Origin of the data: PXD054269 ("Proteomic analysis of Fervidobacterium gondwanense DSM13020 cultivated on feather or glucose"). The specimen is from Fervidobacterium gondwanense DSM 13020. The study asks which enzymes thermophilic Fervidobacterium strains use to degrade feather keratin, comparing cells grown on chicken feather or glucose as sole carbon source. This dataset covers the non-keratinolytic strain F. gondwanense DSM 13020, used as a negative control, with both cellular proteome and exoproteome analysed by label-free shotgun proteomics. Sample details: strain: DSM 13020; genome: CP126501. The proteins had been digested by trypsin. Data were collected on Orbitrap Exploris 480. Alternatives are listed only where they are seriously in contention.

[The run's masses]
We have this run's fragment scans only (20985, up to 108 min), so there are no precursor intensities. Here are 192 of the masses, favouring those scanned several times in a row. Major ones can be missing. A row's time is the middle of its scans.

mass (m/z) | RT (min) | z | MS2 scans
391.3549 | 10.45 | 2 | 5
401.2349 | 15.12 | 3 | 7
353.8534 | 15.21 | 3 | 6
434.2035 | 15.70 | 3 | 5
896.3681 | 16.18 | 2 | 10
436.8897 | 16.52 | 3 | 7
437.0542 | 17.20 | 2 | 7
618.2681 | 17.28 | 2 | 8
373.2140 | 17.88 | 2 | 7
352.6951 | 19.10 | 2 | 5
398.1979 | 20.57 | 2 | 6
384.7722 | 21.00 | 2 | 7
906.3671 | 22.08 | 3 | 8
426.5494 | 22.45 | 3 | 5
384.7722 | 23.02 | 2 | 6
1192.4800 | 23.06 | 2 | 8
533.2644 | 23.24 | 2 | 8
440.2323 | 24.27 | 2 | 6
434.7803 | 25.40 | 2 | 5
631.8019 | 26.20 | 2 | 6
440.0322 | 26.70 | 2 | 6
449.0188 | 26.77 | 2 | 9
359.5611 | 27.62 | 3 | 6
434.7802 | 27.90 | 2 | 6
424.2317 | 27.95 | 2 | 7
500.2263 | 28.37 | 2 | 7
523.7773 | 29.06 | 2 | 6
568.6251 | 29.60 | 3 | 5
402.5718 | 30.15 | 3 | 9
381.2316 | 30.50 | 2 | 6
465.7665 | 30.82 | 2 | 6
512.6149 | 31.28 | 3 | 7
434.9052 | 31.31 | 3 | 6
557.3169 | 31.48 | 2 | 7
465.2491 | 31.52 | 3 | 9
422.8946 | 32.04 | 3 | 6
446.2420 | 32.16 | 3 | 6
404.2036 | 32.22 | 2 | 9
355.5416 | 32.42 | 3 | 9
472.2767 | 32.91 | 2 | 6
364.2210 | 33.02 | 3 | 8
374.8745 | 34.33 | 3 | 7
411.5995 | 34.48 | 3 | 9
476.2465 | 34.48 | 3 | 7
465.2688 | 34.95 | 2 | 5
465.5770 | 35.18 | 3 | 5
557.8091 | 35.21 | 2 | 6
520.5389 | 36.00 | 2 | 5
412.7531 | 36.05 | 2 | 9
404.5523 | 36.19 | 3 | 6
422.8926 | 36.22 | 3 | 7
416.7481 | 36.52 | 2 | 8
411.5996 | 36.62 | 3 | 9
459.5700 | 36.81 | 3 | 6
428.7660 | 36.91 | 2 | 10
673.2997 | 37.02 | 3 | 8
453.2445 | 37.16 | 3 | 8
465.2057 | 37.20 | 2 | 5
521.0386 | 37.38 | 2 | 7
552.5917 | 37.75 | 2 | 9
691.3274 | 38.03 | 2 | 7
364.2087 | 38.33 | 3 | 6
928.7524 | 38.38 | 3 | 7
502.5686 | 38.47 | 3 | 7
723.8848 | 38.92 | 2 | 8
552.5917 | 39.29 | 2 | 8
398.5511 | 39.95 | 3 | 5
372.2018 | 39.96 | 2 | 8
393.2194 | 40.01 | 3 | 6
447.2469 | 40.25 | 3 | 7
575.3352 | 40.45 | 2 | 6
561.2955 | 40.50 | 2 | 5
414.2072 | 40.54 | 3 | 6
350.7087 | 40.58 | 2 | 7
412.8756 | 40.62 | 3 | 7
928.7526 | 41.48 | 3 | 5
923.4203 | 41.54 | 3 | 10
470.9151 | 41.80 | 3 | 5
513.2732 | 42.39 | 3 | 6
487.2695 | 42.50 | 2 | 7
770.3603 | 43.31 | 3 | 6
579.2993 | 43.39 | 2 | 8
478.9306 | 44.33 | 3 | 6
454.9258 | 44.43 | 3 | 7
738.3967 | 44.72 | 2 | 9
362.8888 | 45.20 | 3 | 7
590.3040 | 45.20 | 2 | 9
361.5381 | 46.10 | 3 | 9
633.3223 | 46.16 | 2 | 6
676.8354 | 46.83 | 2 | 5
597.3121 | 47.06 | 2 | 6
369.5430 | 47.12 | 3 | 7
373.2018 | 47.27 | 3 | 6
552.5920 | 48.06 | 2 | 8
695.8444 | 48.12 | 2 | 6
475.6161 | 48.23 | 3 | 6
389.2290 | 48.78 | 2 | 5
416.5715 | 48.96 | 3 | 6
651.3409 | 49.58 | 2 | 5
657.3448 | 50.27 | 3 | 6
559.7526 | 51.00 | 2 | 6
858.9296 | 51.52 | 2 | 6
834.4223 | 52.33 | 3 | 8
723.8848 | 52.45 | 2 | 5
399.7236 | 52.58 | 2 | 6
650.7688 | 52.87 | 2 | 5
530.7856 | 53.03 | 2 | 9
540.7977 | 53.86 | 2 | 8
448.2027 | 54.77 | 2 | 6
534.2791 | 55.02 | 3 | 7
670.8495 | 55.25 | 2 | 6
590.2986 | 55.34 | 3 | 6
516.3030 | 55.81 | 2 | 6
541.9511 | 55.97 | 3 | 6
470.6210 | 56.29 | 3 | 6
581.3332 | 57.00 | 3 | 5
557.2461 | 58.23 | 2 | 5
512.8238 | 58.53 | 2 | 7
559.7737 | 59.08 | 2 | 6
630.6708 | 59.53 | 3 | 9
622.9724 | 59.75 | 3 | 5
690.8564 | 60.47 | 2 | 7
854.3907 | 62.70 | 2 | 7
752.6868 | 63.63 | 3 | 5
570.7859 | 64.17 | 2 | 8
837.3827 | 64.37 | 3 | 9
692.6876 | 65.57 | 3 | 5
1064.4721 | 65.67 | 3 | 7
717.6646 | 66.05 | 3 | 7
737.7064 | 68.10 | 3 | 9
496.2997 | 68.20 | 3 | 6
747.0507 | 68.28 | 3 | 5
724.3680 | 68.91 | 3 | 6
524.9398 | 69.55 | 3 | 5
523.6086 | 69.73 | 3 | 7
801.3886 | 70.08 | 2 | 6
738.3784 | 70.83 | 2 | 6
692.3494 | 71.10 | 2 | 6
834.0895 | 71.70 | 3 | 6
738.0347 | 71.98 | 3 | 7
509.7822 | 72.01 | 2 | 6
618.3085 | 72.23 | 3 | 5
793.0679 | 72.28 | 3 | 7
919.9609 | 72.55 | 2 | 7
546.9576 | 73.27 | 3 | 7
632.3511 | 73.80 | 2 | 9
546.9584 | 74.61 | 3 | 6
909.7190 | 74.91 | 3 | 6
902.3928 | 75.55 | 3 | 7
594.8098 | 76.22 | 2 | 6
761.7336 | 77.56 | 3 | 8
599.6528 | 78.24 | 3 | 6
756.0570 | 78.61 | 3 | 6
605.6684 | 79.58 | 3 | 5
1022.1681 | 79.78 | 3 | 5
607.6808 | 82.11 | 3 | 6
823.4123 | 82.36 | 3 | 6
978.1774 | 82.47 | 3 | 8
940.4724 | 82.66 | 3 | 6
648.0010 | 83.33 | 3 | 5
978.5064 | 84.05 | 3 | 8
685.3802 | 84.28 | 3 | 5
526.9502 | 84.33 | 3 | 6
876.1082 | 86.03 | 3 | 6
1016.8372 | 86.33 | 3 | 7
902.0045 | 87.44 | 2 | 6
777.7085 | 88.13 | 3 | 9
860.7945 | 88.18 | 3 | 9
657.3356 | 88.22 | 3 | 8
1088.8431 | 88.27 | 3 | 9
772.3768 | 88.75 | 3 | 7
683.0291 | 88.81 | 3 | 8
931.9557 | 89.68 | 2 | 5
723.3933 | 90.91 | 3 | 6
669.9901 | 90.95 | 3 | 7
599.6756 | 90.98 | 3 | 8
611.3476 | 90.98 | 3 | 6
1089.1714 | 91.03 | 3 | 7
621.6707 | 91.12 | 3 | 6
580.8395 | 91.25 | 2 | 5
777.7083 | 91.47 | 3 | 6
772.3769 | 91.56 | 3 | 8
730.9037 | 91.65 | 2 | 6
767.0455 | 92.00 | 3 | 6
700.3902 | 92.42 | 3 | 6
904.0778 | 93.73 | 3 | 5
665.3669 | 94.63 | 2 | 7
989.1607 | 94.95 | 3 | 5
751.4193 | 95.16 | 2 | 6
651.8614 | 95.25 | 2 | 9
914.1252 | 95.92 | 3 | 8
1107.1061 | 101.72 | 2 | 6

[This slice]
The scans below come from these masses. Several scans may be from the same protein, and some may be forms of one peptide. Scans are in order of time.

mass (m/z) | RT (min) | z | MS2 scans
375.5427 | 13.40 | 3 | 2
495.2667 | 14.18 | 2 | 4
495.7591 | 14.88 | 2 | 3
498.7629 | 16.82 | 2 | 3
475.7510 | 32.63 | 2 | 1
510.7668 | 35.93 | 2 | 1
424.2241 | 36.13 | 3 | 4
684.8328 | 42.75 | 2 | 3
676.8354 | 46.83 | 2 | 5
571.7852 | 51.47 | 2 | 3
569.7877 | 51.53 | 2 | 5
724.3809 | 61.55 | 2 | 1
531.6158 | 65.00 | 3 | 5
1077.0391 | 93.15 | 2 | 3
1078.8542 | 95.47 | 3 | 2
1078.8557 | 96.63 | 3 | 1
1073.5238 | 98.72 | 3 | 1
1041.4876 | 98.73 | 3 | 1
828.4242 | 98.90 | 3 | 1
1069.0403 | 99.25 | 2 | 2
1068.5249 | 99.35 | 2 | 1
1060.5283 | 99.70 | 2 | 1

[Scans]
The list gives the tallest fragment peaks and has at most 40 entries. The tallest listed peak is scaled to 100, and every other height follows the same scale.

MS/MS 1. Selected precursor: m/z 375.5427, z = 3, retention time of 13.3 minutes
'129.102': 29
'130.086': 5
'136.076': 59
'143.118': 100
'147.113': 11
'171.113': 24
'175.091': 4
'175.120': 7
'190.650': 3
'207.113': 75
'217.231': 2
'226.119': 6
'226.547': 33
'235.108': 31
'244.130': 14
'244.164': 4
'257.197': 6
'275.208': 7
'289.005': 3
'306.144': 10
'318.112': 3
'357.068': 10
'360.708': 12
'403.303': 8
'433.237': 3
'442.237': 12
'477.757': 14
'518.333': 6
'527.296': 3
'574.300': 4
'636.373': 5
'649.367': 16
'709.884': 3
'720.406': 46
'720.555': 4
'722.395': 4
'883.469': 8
Fragment matches: y1 +K at 147.113, y2 +K at 275.208, y3 +K at 403.303, y4 +D at 518.333, y5 +M at 649.367, y6 +A at 720.406, y6(2+) at 360.708, y7 +Y at 883.469, y7(2+) at 442.237, y8(2+) +A at 477.757, y9(2+) +V at 527.296, b2 +AV at 171.113, y1-H2O at 129.102, y1-NH3 at 130.086, y2-H2O at 257.197, y7-H2O(2+) at 433.237, a2 at 143.118, AY-CO internal at 207.113, AY internal at 235.108, DK internal at 244.130, AYA internal at 306.144, AMD internal at 318.112, Imm-Y at 136.076
Match: AVAYAMDKKK
Conf.: 0.99

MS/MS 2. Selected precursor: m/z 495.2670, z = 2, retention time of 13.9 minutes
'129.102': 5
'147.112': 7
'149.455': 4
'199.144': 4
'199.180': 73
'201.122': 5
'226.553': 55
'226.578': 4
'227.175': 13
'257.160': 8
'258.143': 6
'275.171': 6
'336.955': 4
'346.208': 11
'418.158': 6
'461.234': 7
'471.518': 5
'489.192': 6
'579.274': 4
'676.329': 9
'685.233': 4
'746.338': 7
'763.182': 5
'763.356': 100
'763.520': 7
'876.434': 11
Fragment matches: y1 +K at 147.112, y2 +Q at 275.171, y3 +A at 346.208, y4 +D at 461.234, y6 +SQ at 676.329, y7 +S at 763.356, y8 +I at 876.434, b2 +II at 227.175, y1-H2O at 129.102, y2-H2O at 257.160, y2-NH3 at 258.143, a2 at 199.180, IS internal at 201.122, SSQD internal at 418.158
Match: IISSQDAQK
Conf.: 0.99

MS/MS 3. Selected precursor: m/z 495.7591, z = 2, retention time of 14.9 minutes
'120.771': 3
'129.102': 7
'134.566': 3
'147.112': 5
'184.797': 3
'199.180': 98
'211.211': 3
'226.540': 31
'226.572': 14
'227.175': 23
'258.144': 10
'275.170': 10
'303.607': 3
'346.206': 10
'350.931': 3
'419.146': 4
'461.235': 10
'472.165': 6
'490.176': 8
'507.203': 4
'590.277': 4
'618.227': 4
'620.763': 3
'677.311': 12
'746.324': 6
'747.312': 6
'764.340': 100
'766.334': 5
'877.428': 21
Against scan 2, the neutral mass is about 0.98 Da heavier. The peaks in common include scan 2's b2, y1, y2, y3 and y4. Shifted by that mass: that scan's y6 to 677.311, y7 to 764.340, y8 to 877.428.
Fragment matches: y1 +K at 147.112, y2 +Q at 275.170, y3 +A at 346.206, y4 +D at 461.235, y5 +Q[Deamidated] at 590.277, y6 +S at 677.311, y7 +S at 764.340, y8 +I at 877.428, b2 +II at 227.175, y1-H2O at 129.102, y2-NH3 at 258.144, y7-H2O at 746.324, y7-NH3 at 747.312, a2 at 199.180
Match: IISSQ[Deamidated]DAQK
Conf.: 0.99

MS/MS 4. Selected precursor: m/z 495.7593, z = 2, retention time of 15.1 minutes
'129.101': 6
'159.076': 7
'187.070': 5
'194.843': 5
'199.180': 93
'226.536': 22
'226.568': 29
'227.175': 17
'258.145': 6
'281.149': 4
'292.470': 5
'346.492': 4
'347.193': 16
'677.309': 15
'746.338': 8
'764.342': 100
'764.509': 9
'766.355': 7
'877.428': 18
The same precursor as scan 3 and at about the same time. A modification may sit on another residue here, which would move the fragments between the two sites. Recurring here: scan 3's b2, y6, y7 and y8.
Fragment matches: y3 +AQ[Deamidated]K at 347.193, y6 +SQD at 677.309, y7 +S at 764.342, y8 +I at 877.428, b2 +II at 227.175, y1-H2O at 129.101, y2-H2O at 258.145, y7-H2O at 746.338, a2 at 199.180, DA-CO internal at 159.076, DA internal at 187.070
Match: IISSQDAQ[Deamidated]K
Conf.: 0.90

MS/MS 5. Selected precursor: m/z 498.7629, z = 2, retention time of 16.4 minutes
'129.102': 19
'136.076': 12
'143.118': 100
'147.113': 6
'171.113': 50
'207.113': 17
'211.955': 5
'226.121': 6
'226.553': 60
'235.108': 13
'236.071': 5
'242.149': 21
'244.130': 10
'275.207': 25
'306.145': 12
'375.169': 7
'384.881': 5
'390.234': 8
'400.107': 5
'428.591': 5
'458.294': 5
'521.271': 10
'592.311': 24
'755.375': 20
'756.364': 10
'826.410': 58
Relative to scan 1, the neutral mass is about 128.10 Da lighter. Shared peaks include scan 1's b2, y1 and y2. Moved by the same mass: scan 1's y4 to 390.234 (y3 here), y5 to 521.271 (y4 here), y6 to 592.311 (y5 here), y7 to 755.375 (y6 here).
Fragment matches: y1 +K at 147.113, y2 +K at 275.207, y3 +D at 390.234, y4 +M at 521.271, y5 +A at 592.311, y6 +Y at 755.375, y7 +A at 826.410, b2 +AV at 171.113, b3 +A at 242.149, y1-H2O at 129.102, a2 at 143.118, AY-CO internal at 207.113, AY internal at 235.108, DK internal at 244.130, AYA internal at 306.145, MDK internal at 375.169, Imm-Y at 136.076
Match: AVAYAMDKK
Conf.: 0.99

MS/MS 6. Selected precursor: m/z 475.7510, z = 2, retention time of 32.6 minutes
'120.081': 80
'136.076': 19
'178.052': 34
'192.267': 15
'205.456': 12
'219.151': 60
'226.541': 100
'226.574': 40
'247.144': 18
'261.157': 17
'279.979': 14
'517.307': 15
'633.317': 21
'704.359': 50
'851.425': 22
Fragment matches: y3 +GGK at 261.157, y7 at 633.317, y8 +A at 704.359, y9 +F at 851.425, b2 +VF at 247.144, a2 at 219.151, Imm-F at 120.081
Match: VFADGSLGGK
Conf.: 0.90

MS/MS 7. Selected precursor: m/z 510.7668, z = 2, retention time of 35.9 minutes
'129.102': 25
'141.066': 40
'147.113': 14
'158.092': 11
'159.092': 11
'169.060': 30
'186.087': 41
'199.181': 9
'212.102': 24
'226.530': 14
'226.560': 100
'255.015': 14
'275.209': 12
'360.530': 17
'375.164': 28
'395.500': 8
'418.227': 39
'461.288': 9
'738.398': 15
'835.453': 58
Fragment matches: y1 +K at 147.113, y2 +K at 275.209, y3 +W at 461.288, y5 +NY at 738.398, y6 +P at 835.453, y6(2+) at 418.227, b2 +AN at 186.087, y1-H2O at 129.102, b2-NH3 at 169.060, a2 at 158.092, NP internal at 212.102, Imm-W at 159.092
Match: ANPNYWKK
Conf.: 0.99

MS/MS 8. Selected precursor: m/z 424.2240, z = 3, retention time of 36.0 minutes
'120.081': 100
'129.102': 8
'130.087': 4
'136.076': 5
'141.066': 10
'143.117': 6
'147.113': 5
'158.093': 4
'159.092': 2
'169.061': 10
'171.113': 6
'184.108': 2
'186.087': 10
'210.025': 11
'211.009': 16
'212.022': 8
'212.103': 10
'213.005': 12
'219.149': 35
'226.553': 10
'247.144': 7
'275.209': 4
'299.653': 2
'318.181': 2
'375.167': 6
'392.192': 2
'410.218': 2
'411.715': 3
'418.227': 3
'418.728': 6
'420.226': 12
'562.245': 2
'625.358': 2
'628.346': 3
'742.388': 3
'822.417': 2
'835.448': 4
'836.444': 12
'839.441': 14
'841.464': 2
Fragment matches: y1 +K at 147.113, y2 +K at 275.209, y4 +YW[Trp->Kynurenin] at 628.346, y5 +N at 742.388, y6 +P at 839.441, y6(2+) at 420.226, b2 +FV at 247.144, b3 +A at 318.181, y1-H2O at 129.102, y1-NH3 at 130.087, y6-NH3 at 822.417, y6-NH3(2+) at 411.715, a2 at 219.149, VA-CO internal at 143.117, AN-CO internal at 158.093, VA internal at 171.113, NP-CO internal at 184.108, AN internal at 186.087, NP internal at 212.103, PNY internal at 375.167, Imm-F at 120.081, Imm-Y at 136.076, Imm-W at 159.092
Match: FVANPNYW[Trp->Kynurenin]KK
Conf.: 0.90

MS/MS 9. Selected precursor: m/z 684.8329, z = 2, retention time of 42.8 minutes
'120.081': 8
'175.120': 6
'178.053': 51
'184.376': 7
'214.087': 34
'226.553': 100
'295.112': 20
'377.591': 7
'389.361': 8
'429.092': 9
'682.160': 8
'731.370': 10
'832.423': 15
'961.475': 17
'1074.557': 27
Fragment matches: y1 +R at 175.120, y8 at 832.423, y9 +E at 961.475, y10 +I at 1074.557, b2 +FM[Oxidation] at 295.112, Imm-F at 120.081
Match: FM[Oxidation]IETNAGNTVR
Conf.: 0.90

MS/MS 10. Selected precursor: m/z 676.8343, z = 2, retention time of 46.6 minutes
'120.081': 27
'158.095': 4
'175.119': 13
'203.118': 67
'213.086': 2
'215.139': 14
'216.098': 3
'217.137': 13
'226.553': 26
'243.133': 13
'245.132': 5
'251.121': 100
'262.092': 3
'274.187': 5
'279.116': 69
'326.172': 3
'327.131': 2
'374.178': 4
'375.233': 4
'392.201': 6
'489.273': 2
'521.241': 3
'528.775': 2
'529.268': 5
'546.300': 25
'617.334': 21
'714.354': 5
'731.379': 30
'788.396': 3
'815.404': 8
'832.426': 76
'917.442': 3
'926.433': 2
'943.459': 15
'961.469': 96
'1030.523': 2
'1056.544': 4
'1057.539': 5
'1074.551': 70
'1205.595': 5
Relative to scan 9, the neutral mass is about 16.00 Da lighter. Recurring here: that scan's y1, y8, y9 and y10. Moved by the same mass: that scan's b2 to 279.116.
Fragment matches: y1 +R at 175.119, y2 +V at 274.187, y3 +T at 375.233, y4 +N at 489.273, y5 +G at 546.300, y6 +A at 617.334, y7 +N at 731.379, y8 +T at 832.426, y9 +E at 961.469, y10 +I at 1074.551, y11 +M at 1205.595, b2 +FM at 279.116, b3 +I at 392.201, b4 +E at 521.241, y5-NH3 at 529.268, y7-NH3 at 714.354, y8-NH3 at 815.404, y9-H2O at 943.459, y10-H2O at 1056.544, y10-H2O(2+) at 528.775, a2 at 251.121, IE-CO internal at 215.139, TN internal at 216.098, MI-CO internal at 217.137, IE internal at 243.133, MI internal at 245.132, Imm-F at 120.081
Match: FMIETNAGNTVR
Conf.: 0.99

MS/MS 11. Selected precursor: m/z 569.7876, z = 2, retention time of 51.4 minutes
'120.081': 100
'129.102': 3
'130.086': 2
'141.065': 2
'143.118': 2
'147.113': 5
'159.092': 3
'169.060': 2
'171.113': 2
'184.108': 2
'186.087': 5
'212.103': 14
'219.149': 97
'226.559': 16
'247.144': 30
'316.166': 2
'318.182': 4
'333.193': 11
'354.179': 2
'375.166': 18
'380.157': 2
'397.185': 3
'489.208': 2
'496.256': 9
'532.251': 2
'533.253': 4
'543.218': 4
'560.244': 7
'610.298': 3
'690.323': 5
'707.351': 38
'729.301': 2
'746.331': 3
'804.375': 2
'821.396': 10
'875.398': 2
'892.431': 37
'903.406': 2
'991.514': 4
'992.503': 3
Against scan 8, the neutral mass is about 132.09 Da lighter. Shared peaks include that scan's b2, b3 and y1. Shifted by that mass, divided by the ion's charge: scan 8's y4 to 496.256 (y3 here), y5 to 610.298 (y4 here), y6 to 707.351 (y5 here), y6(2+) to 354.179 (y5(2+) here).
Fragment matches: y1 +K at 147.113, y2 +W at 333.193, y3 +Y at 496.256, y4 +N at 610.298, y5 +P at 707.351, y5(2+) at 354.179, y6 +N at 821.396, y7 +A at 892.431, b2 +FV at 247.144, b3 +A at 318.182, y1-H2O at 129.102, y1-NH3 at 130.086, y2-NH3 at 316.166, y5-NH3 at 690.323, y6-NH3 at 804.375, y7-NH3 at 875.398, a2 at 219.149, VA-CO internal at 143.118, VA internal at 171.113, NP-CO internal at 184.108, AN internal at 186.087, NP internal at 212.103, PNY internal at 375.166, ANPN internal at 397.185, NPNY internal at 489.208, Imm-F at 120.081, Imm-W at 159.092
Match: FVANPNYWK
Conf.: 0.99

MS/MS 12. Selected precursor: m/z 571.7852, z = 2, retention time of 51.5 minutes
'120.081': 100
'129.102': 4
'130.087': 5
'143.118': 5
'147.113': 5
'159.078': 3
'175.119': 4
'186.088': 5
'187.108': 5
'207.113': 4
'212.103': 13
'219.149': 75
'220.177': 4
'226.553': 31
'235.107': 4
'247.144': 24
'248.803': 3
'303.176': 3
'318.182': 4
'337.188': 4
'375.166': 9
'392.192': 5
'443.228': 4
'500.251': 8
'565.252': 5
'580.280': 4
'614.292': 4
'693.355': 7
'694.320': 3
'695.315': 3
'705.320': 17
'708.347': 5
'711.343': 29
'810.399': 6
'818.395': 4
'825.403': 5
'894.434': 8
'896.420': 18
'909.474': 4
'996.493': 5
Relative to scan 11, this peptide measures about 4.00 Da heavier. Recurring here: that scan's b2, b3 and y1. Shifted by that mass: scan 11's y2 to 337.188, y3 to 500.251, y4 to 614.292, y5 to 711.343, y7 to 896.420.
Fragment matches: y1 +K at 147.113, y2 +W[Trp->Kynurenin] at 337.188, y3 +Y at 500.251, y4 +N at 614.292, y5 +P at 711.343, y7 +AN at 896.420, b2 +FV at 247.144, b3 +A at 318.182, y1-H2O at 129.102, y1-NH3 at 130.087, y5-NH3 at 694.320, a2 at 219.149, AN internal at 186.088, NP internal at 212.103, PNY internal at 375.166, Imm-F at 120.081
Match: FVANPNYW[Trp->Kynurenin]K
Conf.: 0.90

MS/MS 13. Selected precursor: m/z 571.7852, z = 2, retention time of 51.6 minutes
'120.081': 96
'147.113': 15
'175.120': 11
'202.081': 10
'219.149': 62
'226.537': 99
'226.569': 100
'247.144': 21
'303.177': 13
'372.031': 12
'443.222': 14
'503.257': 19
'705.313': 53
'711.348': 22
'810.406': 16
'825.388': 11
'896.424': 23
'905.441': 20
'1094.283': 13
Same precursor as scan 12 and at about the same time. Recurring here: that scan's b2, y1, y5 and y7.
Fragment matches: y1 +K at 147.113, y5 at 711.348, y6 +N at 825.388, y7 +A at 896.424, b2 +FV at 247.144, a2 at 219.149, Imm-F at 120.081
Match: FVANPNYW[Trp->Kynurenin]K
Conf.: 0.85

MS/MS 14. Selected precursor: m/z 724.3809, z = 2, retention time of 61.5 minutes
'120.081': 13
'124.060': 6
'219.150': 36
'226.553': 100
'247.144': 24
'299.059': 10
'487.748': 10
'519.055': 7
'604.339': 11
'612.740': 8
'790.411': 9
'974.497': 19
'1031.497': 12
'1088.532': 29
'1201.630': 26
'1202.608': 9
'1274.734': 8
Fragment matches: y6 at 604.339, y8 +AD at 790.411, y10 +PS at 974.497, y10(2+) at 487.748, y11 +G at 1031.497, y12 +G at 1088.532, y13 +L at 1201.630, b2 +FV at 247.144, a2 at 219.150, Imm-F at 120.081
Match: FVLGGPSADTGLTGR
Conf.: 0.90

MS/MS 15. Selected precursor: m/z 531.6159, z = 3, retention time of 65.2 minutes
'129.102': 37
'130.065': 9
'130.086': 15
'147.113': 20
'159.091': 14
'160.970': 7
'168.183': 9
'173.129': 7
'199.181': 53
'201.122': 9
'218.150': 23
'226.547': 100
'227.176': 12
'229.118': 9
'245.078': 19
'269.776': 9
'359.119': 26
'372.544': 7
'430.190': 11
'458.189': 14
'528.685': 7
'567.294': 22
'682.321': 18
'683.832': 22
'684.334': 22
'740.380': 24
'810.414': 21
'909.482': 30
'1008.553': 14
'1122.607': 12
Fragment matches: y1 +K at 147.113, y2 +A at 218.150, y4 +YW at 567.294, y5 +D at 682.321, y6 +K at 810.414, y7 +V at 909.482, y8 +V at 1008.553, y11(2+) +DEN at 683.832, y12(2+) +L at 740.380, b2 +IL at 227.176, y1-H2O at 129.102, y1-NH3 at 130.086, y2-NH3 at 201.122, a2 at 199.181, LD internal at 229.118, DE internal at 245.078, DEN internal at 359.119, DENV internal at 458.189, Imm-W at 159.091, y11(2+)+i at 684.334
Match: ILDENVVKDYWAK
Conf.: 0.99

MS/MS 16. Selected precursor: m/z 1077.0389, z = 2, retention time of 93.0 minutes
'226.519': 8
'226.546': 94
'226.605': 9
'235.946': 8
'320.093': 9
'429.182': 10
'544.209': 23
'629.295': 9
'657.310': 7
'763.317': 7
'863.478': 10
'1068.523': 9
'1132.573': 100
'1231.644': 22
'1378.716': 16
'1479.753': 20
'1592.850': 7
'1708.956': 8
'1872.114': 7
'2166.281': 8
Fragment matches: y7 at 863.478, y10 +PGD at 1132.573, y11 +V at 1231.644, y12 +F at 1378.716, y13 +T at 1479.753, y14 +I at 1592.850, b4-NH3 at 429.182, b5-NH3 at 544.209, precursor-NH3(2+) at 1068.523, GM[Oxidation]D internal at 320.093
Match: QLGM[Oxidation]DITFVPGDFNTLVNR
Conf.: 0.90

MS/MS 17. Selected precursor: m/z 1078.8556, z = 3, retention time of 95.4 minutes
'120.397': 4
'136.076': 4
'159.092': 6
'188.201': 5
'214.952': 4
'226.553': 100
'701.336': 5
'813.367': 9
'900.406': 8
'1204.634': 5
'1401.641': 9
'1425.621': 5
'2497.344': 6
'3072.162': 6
Fragment matches: y6 at 813.367, y7 +S at 900.406, y12 at 1401.641, b11 at 1204.634, Imm-Y at 136.076, Imm-W at 159.092
Match: KMIDTLFNGLAVEQWSPVSM[Oxidation]ASPYYNEK
Conf.: 0.60

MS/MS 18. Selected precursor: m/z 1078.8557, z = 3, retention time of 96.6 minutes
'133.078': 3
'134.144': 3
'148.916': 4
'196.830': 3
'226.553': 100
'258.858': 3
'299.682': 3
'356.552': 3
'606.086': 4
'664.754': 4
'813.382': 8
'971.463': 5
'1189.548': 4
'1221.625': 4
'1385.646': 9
Fragment matches: y6 at 813.382, y8 +AS at 971.463, y12 at 1385.646
Match: KM[Oxidation]IDTLFNGLAVEQWSPVSMASPYYNEK
Conf.: 0.55

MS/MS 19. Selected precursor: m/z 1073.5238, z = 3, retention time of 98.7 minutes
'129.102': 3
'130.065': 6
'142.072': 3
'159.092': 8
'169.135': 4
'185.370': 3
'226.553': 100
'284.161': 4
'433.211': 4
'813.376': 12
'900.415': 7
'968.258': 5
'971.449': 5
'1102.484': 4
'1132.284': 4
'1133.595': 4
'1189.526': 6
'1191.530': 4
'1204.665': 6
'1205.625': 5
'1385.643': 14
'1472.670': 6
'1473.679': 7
Fragment matches: y6 at 813.376, y7 +S at 900.415, y8 +A at 971.449, y9 +M at 1102.484, y10 +S at 1189.526, y12 +PV at 1385.643, y13 +S at 1472.670, b10 at 1133.595, y1-H2O at 129.102, SPV internal at 284.161, Imm-W at 159.092, y13+i at 1473.679
Match: KMIDTLFNGLAVEQWSPVSMASPYYNEK
Conf.: 0.90

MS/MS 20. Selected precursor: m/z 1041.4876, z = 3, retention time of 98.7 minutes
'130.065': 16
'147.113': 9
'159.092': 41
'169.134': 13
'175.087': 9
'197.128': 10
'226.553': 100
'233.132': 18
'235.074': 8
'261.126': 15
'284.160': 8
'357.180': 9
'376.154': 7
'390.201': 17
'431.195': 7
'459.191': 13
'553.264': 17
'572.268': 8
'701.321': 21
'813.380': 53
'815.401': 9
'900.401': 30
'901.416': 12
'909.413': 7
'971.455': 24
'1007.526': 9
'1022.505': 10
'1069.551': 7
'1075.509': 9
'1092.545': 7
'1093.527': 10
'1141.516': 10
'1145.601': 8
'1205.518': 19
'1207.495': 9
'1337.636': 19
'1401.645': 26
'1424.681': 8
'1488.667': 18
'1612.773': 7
Relative to scan 19, this peptide measures about 96.11 Da lighter. Shared peaks include that scan's y6, y7 and y8.
Fragment matches: y1 +K at 147.113, y3 +NE at 390.201, y4 +Y at 553.264, y6 +PY at 813.380, y7 +S at 900.401, y8 +A at 971.455, y10 +SM[Oxidation] at 1205.518, y12 +PV at 1401.645, y12(2+) at 701.321, y13 +S at 1488.667, b2 +M[Oxidation]I at 261.126, b3 +D at 376.154, b10 at 1092.545, y10-CH4SO at 1141.516, y12-CH4SO at 1337.636, y13-CH4SO at 1424.681, b2-CH4SO at 197.128, b4-H2O at 459.191, b5-H2O at 572.268, b10-NH3 at 1075.509, a2 at 233.132, SM[Oxidation] internal at 235.074, SPV internal at 284.160, VEQ internal at 357.180, PVSM[Oxidation] internal at 431.195, Imm-W at 159.092
Match: M[Oxidation]IDTLFNGLAVEQWSPVSM[Oxidation]ASPYYNEK
Conf.: 0.90

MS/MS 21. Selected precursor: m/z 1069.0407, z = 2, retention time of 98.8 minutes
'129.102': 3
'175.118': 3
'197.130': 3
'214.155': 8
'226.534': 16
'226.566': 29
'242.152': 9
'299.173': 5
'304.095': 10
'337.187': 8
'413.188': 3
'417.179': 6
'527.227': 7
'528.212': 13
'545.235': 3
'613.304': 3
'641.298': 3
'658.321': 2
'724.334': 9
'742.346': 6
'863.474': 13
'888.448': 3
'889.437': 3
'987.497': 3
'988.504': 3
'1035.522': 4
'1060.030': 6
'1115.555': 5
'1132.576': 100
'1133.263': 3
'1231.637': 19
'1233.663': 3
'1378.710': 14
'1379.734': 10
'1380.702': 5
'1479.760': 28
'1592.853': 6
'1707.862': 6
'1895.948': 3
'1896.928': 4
Compared with scan 16, this peptide measures about 16.00 Da lighter. Recurring here: scan 16's y7, y10, y11, y12, y13 and y14.
Fragment matches: y1 +R at 175.118, y7 at 863.474, y9 +GD at 1035.522, y10 +P at 1132.576, y11 +V at 1231.637, y12 +F at 1378.710, y13 +T at 1479.760, y14 +I at 1592.853, y15 +D at 1707.862, y17 +GM at 1895.948, b2 +QL at 242.152, b3 +G at 299.173, b5 +MD at 545.235, b6 +I at 658.321, y10-NH3 at 1115.555, b4-NH3 at 413.188, b5-H2O at 527.227, b5-NH3 at 528.212, b6-NH3 at 641.298, b7-NH3 at 742.346, b9-H2O at 987.497, a2 at 214.155, precursor-H2O(2+) at 1060.030, VP internal at 197.130, GMD internal at 304.095, LGMD internal at 417.179, b9-H2O+i at 988.504
Match: QLGMDITFVPGDFNTLVNR
Conf.: 0.99

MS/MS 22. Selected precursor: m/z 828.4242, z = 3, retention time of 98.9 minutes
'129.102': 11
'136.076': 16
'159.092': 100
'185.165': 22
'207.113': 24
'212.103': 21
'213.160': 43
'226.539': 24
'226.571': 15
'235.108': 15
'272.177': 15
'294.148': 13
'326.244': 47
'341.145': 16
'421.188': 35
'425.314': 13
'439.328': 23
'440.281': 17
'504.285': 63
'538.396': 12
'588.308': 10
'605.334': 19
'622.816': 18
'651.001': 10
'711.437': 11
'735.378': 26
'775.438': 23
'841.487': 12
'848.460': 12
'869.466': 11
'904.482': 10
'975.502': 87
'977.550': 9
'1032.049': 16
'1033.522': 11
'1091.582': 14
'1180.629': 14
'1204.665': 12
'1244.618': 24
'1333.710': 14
Fragment matches: y5 at 588.308, y6 +F at 735.378, y7 +I at 848.460, y9 +DK at 1091.582, y10 +I at 1204.665, y11 +E at 1333.710, y14(2+) +FEK at 869.466, y16(2+) +PD at 975.502, y17(2+) +L at 1032.049, b2 +AY at 235.108, b3 +W at 421.188, a2 at 207.113, DKIF internal at 504.285, Imm-Y at 136.076, Imm-W at 159.092
Match: AYWLPDFEKEIDKIFAENVR
Conf.: 0.99

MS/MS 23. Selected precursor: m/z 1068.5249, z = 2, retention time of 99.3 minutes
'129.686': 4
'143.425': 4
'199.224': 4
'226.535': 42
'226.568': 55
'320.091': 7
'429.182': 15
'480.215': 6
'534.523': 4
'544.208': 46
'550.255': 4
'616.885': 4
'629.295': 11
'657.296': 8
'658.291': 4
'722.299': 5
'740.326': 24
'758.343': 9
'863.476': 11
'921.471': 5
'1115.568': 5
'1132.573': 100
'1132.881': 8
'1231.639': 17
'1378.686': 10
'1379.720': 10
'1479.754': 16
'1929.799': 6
Relative to scan 16, the neutral mass is about 17.03 Da lighter. Recurring here: scan 16's y7, y10, y11, y12 and y13.
Fragment matches: y7 at 863.476, y10 +PGD at 1132.573, y11 +V at 1231.639, y12 +F at 1378.686, y13 +T at 1479.754, b4 at 429.182, b5 +D at 544.208, b6 +I at 657.296, b7 +T at 758.343, y10-NH3 at 1115.568, b7-H2O at 740.326, a6 at 629.295, GM[Oxidation]D internal at 320.091
Match: [Gln->pyro-Glu]-QLGM[Oxidation]DITFVPGDFNTLVNR
Conf.: 0.90

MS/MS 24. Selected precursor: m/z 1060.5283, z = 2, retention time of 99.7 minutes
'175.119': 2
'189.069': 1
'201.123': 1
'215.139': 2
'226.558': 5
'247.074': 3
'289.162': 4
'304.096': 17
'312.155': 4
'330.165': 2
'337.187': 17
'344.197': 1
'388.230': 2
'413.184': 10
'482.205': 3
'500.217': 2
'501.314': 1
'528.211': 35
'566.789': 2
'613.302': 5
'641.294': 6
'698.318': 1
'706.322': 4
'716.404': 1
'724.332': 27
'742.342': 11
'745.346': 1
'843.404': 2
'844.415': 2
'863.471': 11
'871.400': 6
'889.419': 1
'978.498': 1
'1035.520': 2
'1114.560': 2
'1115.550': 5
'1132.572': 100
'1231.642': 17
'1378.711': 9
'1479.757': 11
Relative to scan 23, the neutral mass is about 15.99 Da lighter. Recurring here: that scan's y7, y10, y11, y12 and y13. Shifted by that mass: that scan's b4 to 413.184, b5 to 528.211, b6 to 641.294, b7 to 742.342.
Fragment matches: y1 +R at 175.119, y2 +N at 289.162, y3 +V at 388.230, y4 +L at 501.314, y6 +NT at 716.404, y7 +F at 863.471, y8 +D at 978.498, y9 +G at 1035.520, y10 +P at 1132.572, y10(2+) at 566.789, y11 +V at 1231.642, y12 +F at 1378.711, y13 +T at 1479.757, b4 at 413.184, b5 +D at 528.211, b6 +I at 641.294, b7 +T at 742.342, b8 +F at 889.419, y10-H2O at 1114.560, y10-NH3 at 1115.550, b7-H2O at 724.332, b8-H2O at 871.400, a5 at 500.217, a6 at 613.302, GM internal at 189.069, IT internal at 215.139, MD internal at 247.074, GMD internal at 304.096, DIT-H2O internal at 312.155, DIT internal at 330.165, FVP internal at 344.197
Match: [Gln->pyro-Glu]-QLGMDITFVPGDFNTLVNR
Conf.: 0.99

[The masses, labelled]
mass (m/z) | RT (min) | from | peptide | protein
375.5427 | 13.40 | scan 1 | AVAYAMDKKK | Peptide/nickel transport system substrate-binding protein (A0A1M7S0N2)
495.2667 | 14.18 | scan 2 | IISSQDAQK | Peptide/nickel transport system substrate-binding protein (A0A1M7S0N2)
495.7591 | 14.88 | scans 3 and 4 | IISSQ[Deamidated]DAQK | Peptide/nickel transport system substrate-binding protein (A0A1M7S0N2)
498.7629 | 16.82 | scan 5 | AVAYAMDKK | Peptide/nickel transport system substrate-binding protein (A0A1M7S0N2)
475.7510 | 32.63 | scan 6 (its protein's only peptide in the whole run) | VFADGSLGGK | Amidohydrolase 3 domain-containing protein (A0A1M7RY18) (rests on one peptide)
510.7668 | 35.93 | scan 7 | ANPNYWKK | Peptide/nickel transport system substrate-binding protein (A0A1M7S0N2)
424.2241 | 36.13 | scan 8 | FVANPNYW[Trp->Kynurenin]KK | Peptide/nickel transport system substrate-binding protein (A0A1M7S0N2)
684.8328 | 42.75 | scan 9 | FM[Oxidation]IETNAGNTVR | Peptide/nickel transport system substrate-binding protein (A0A1M7S0N2)
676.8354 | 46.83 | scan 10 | FMIETNAGNTVR | Peptide/nickel transport system substrate-binding protein (A0A1M7S0N2)
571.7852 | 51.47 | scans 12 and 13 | FVANPNYW[Trp->Kynurenin]K | Peptide/nickel transport system substrate-binding protein (A0A1M7S0N2)
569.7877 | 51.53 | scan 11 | FVANPNYWK | Peptide/nickel transport system substrate-binding protein (A0A1M7S0N2)
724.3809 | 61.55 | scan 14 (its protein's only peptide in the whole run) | FVLGGPSADTGLTGR | metK (rests on one peptide)
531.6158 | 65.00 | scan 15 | ILDENVVKDYWAK | Peptide/nickel transport system substrate-binding protein (A0A1M7S0N2)
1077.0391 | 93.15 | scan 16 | QLGM[Oxidation]DITFVPGDFNTLVNR | Peptide/nickel transport system substrate-binding protein (A0A1M7S0N2)
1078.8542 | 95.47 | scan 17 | KMIDTLFNGLAVEQWSPVSM[Oxidation]ASPYYNEK (uncertain) | Peptide/nickel transport system substrate-binding protein (A0A1M7S0N2), if the peptide is right
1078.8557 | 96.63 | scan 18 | KM[Oxidation]IDTLFNGLAVEQWSPVSMASPYYNEK (uncertain) | Peptide/nickel transport system substrate-binding protein (A0A1M7S0N2), if the peptide is right
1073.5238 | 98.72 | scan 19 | KMIDTLFNGLAVEQWSPVSMASPYYNEK | Peptide/nickel transport system substrate-binding protein (A0A1M7S0N2)
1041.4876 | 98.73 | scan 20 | M[Oxidation]IDTLFNGLAVEQWSPVSM[Oxidation]ASPYYNEK | Peptide/nickel transport system substrate-binding protein (A0A1M7S0N2)
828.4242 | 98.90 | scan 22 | AYWLPDFEKEIDKIFAENVR | Peptide/nickel transport system substrate-binding protein (A0A1M7S0N2)
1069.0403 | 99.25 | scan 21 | QLGMDITFVPGDFNTLVNR | Peptide/nickel transport system substrate-binding protein (A0A1M7S0N2)
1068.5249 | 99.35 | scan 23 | [Gln->pyro-Glu]-QLGM[Oxidation]DITFVPGDFNTLVNR | Peptide/nickel transport system substrate-binding protein (A0A1M7S0N2)
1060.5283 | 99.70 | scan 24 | [Gln->pyro-Glu]-QLGMDITFVPGDFNTLVNR | Peptide/nickel transport system substrate-binding protein (A0A1M7S0N2)

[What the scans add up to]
- Scans 1, 2, 3, 4, 5, 7, 8, 9, 10, 11, 12, 13, 15, 16, 19, 20, 21, 22, 23 and 24: 12 peptides of Peptide/nickel transport system substrate-binding protein (SAMN02745226_00411, A0A1M7S0N2). These scans cover residues 228-237, 254-262, 329-365, 404-415, 428-446 and 496-528 of its 577 residues. Scans 17 and 18 may belong here too.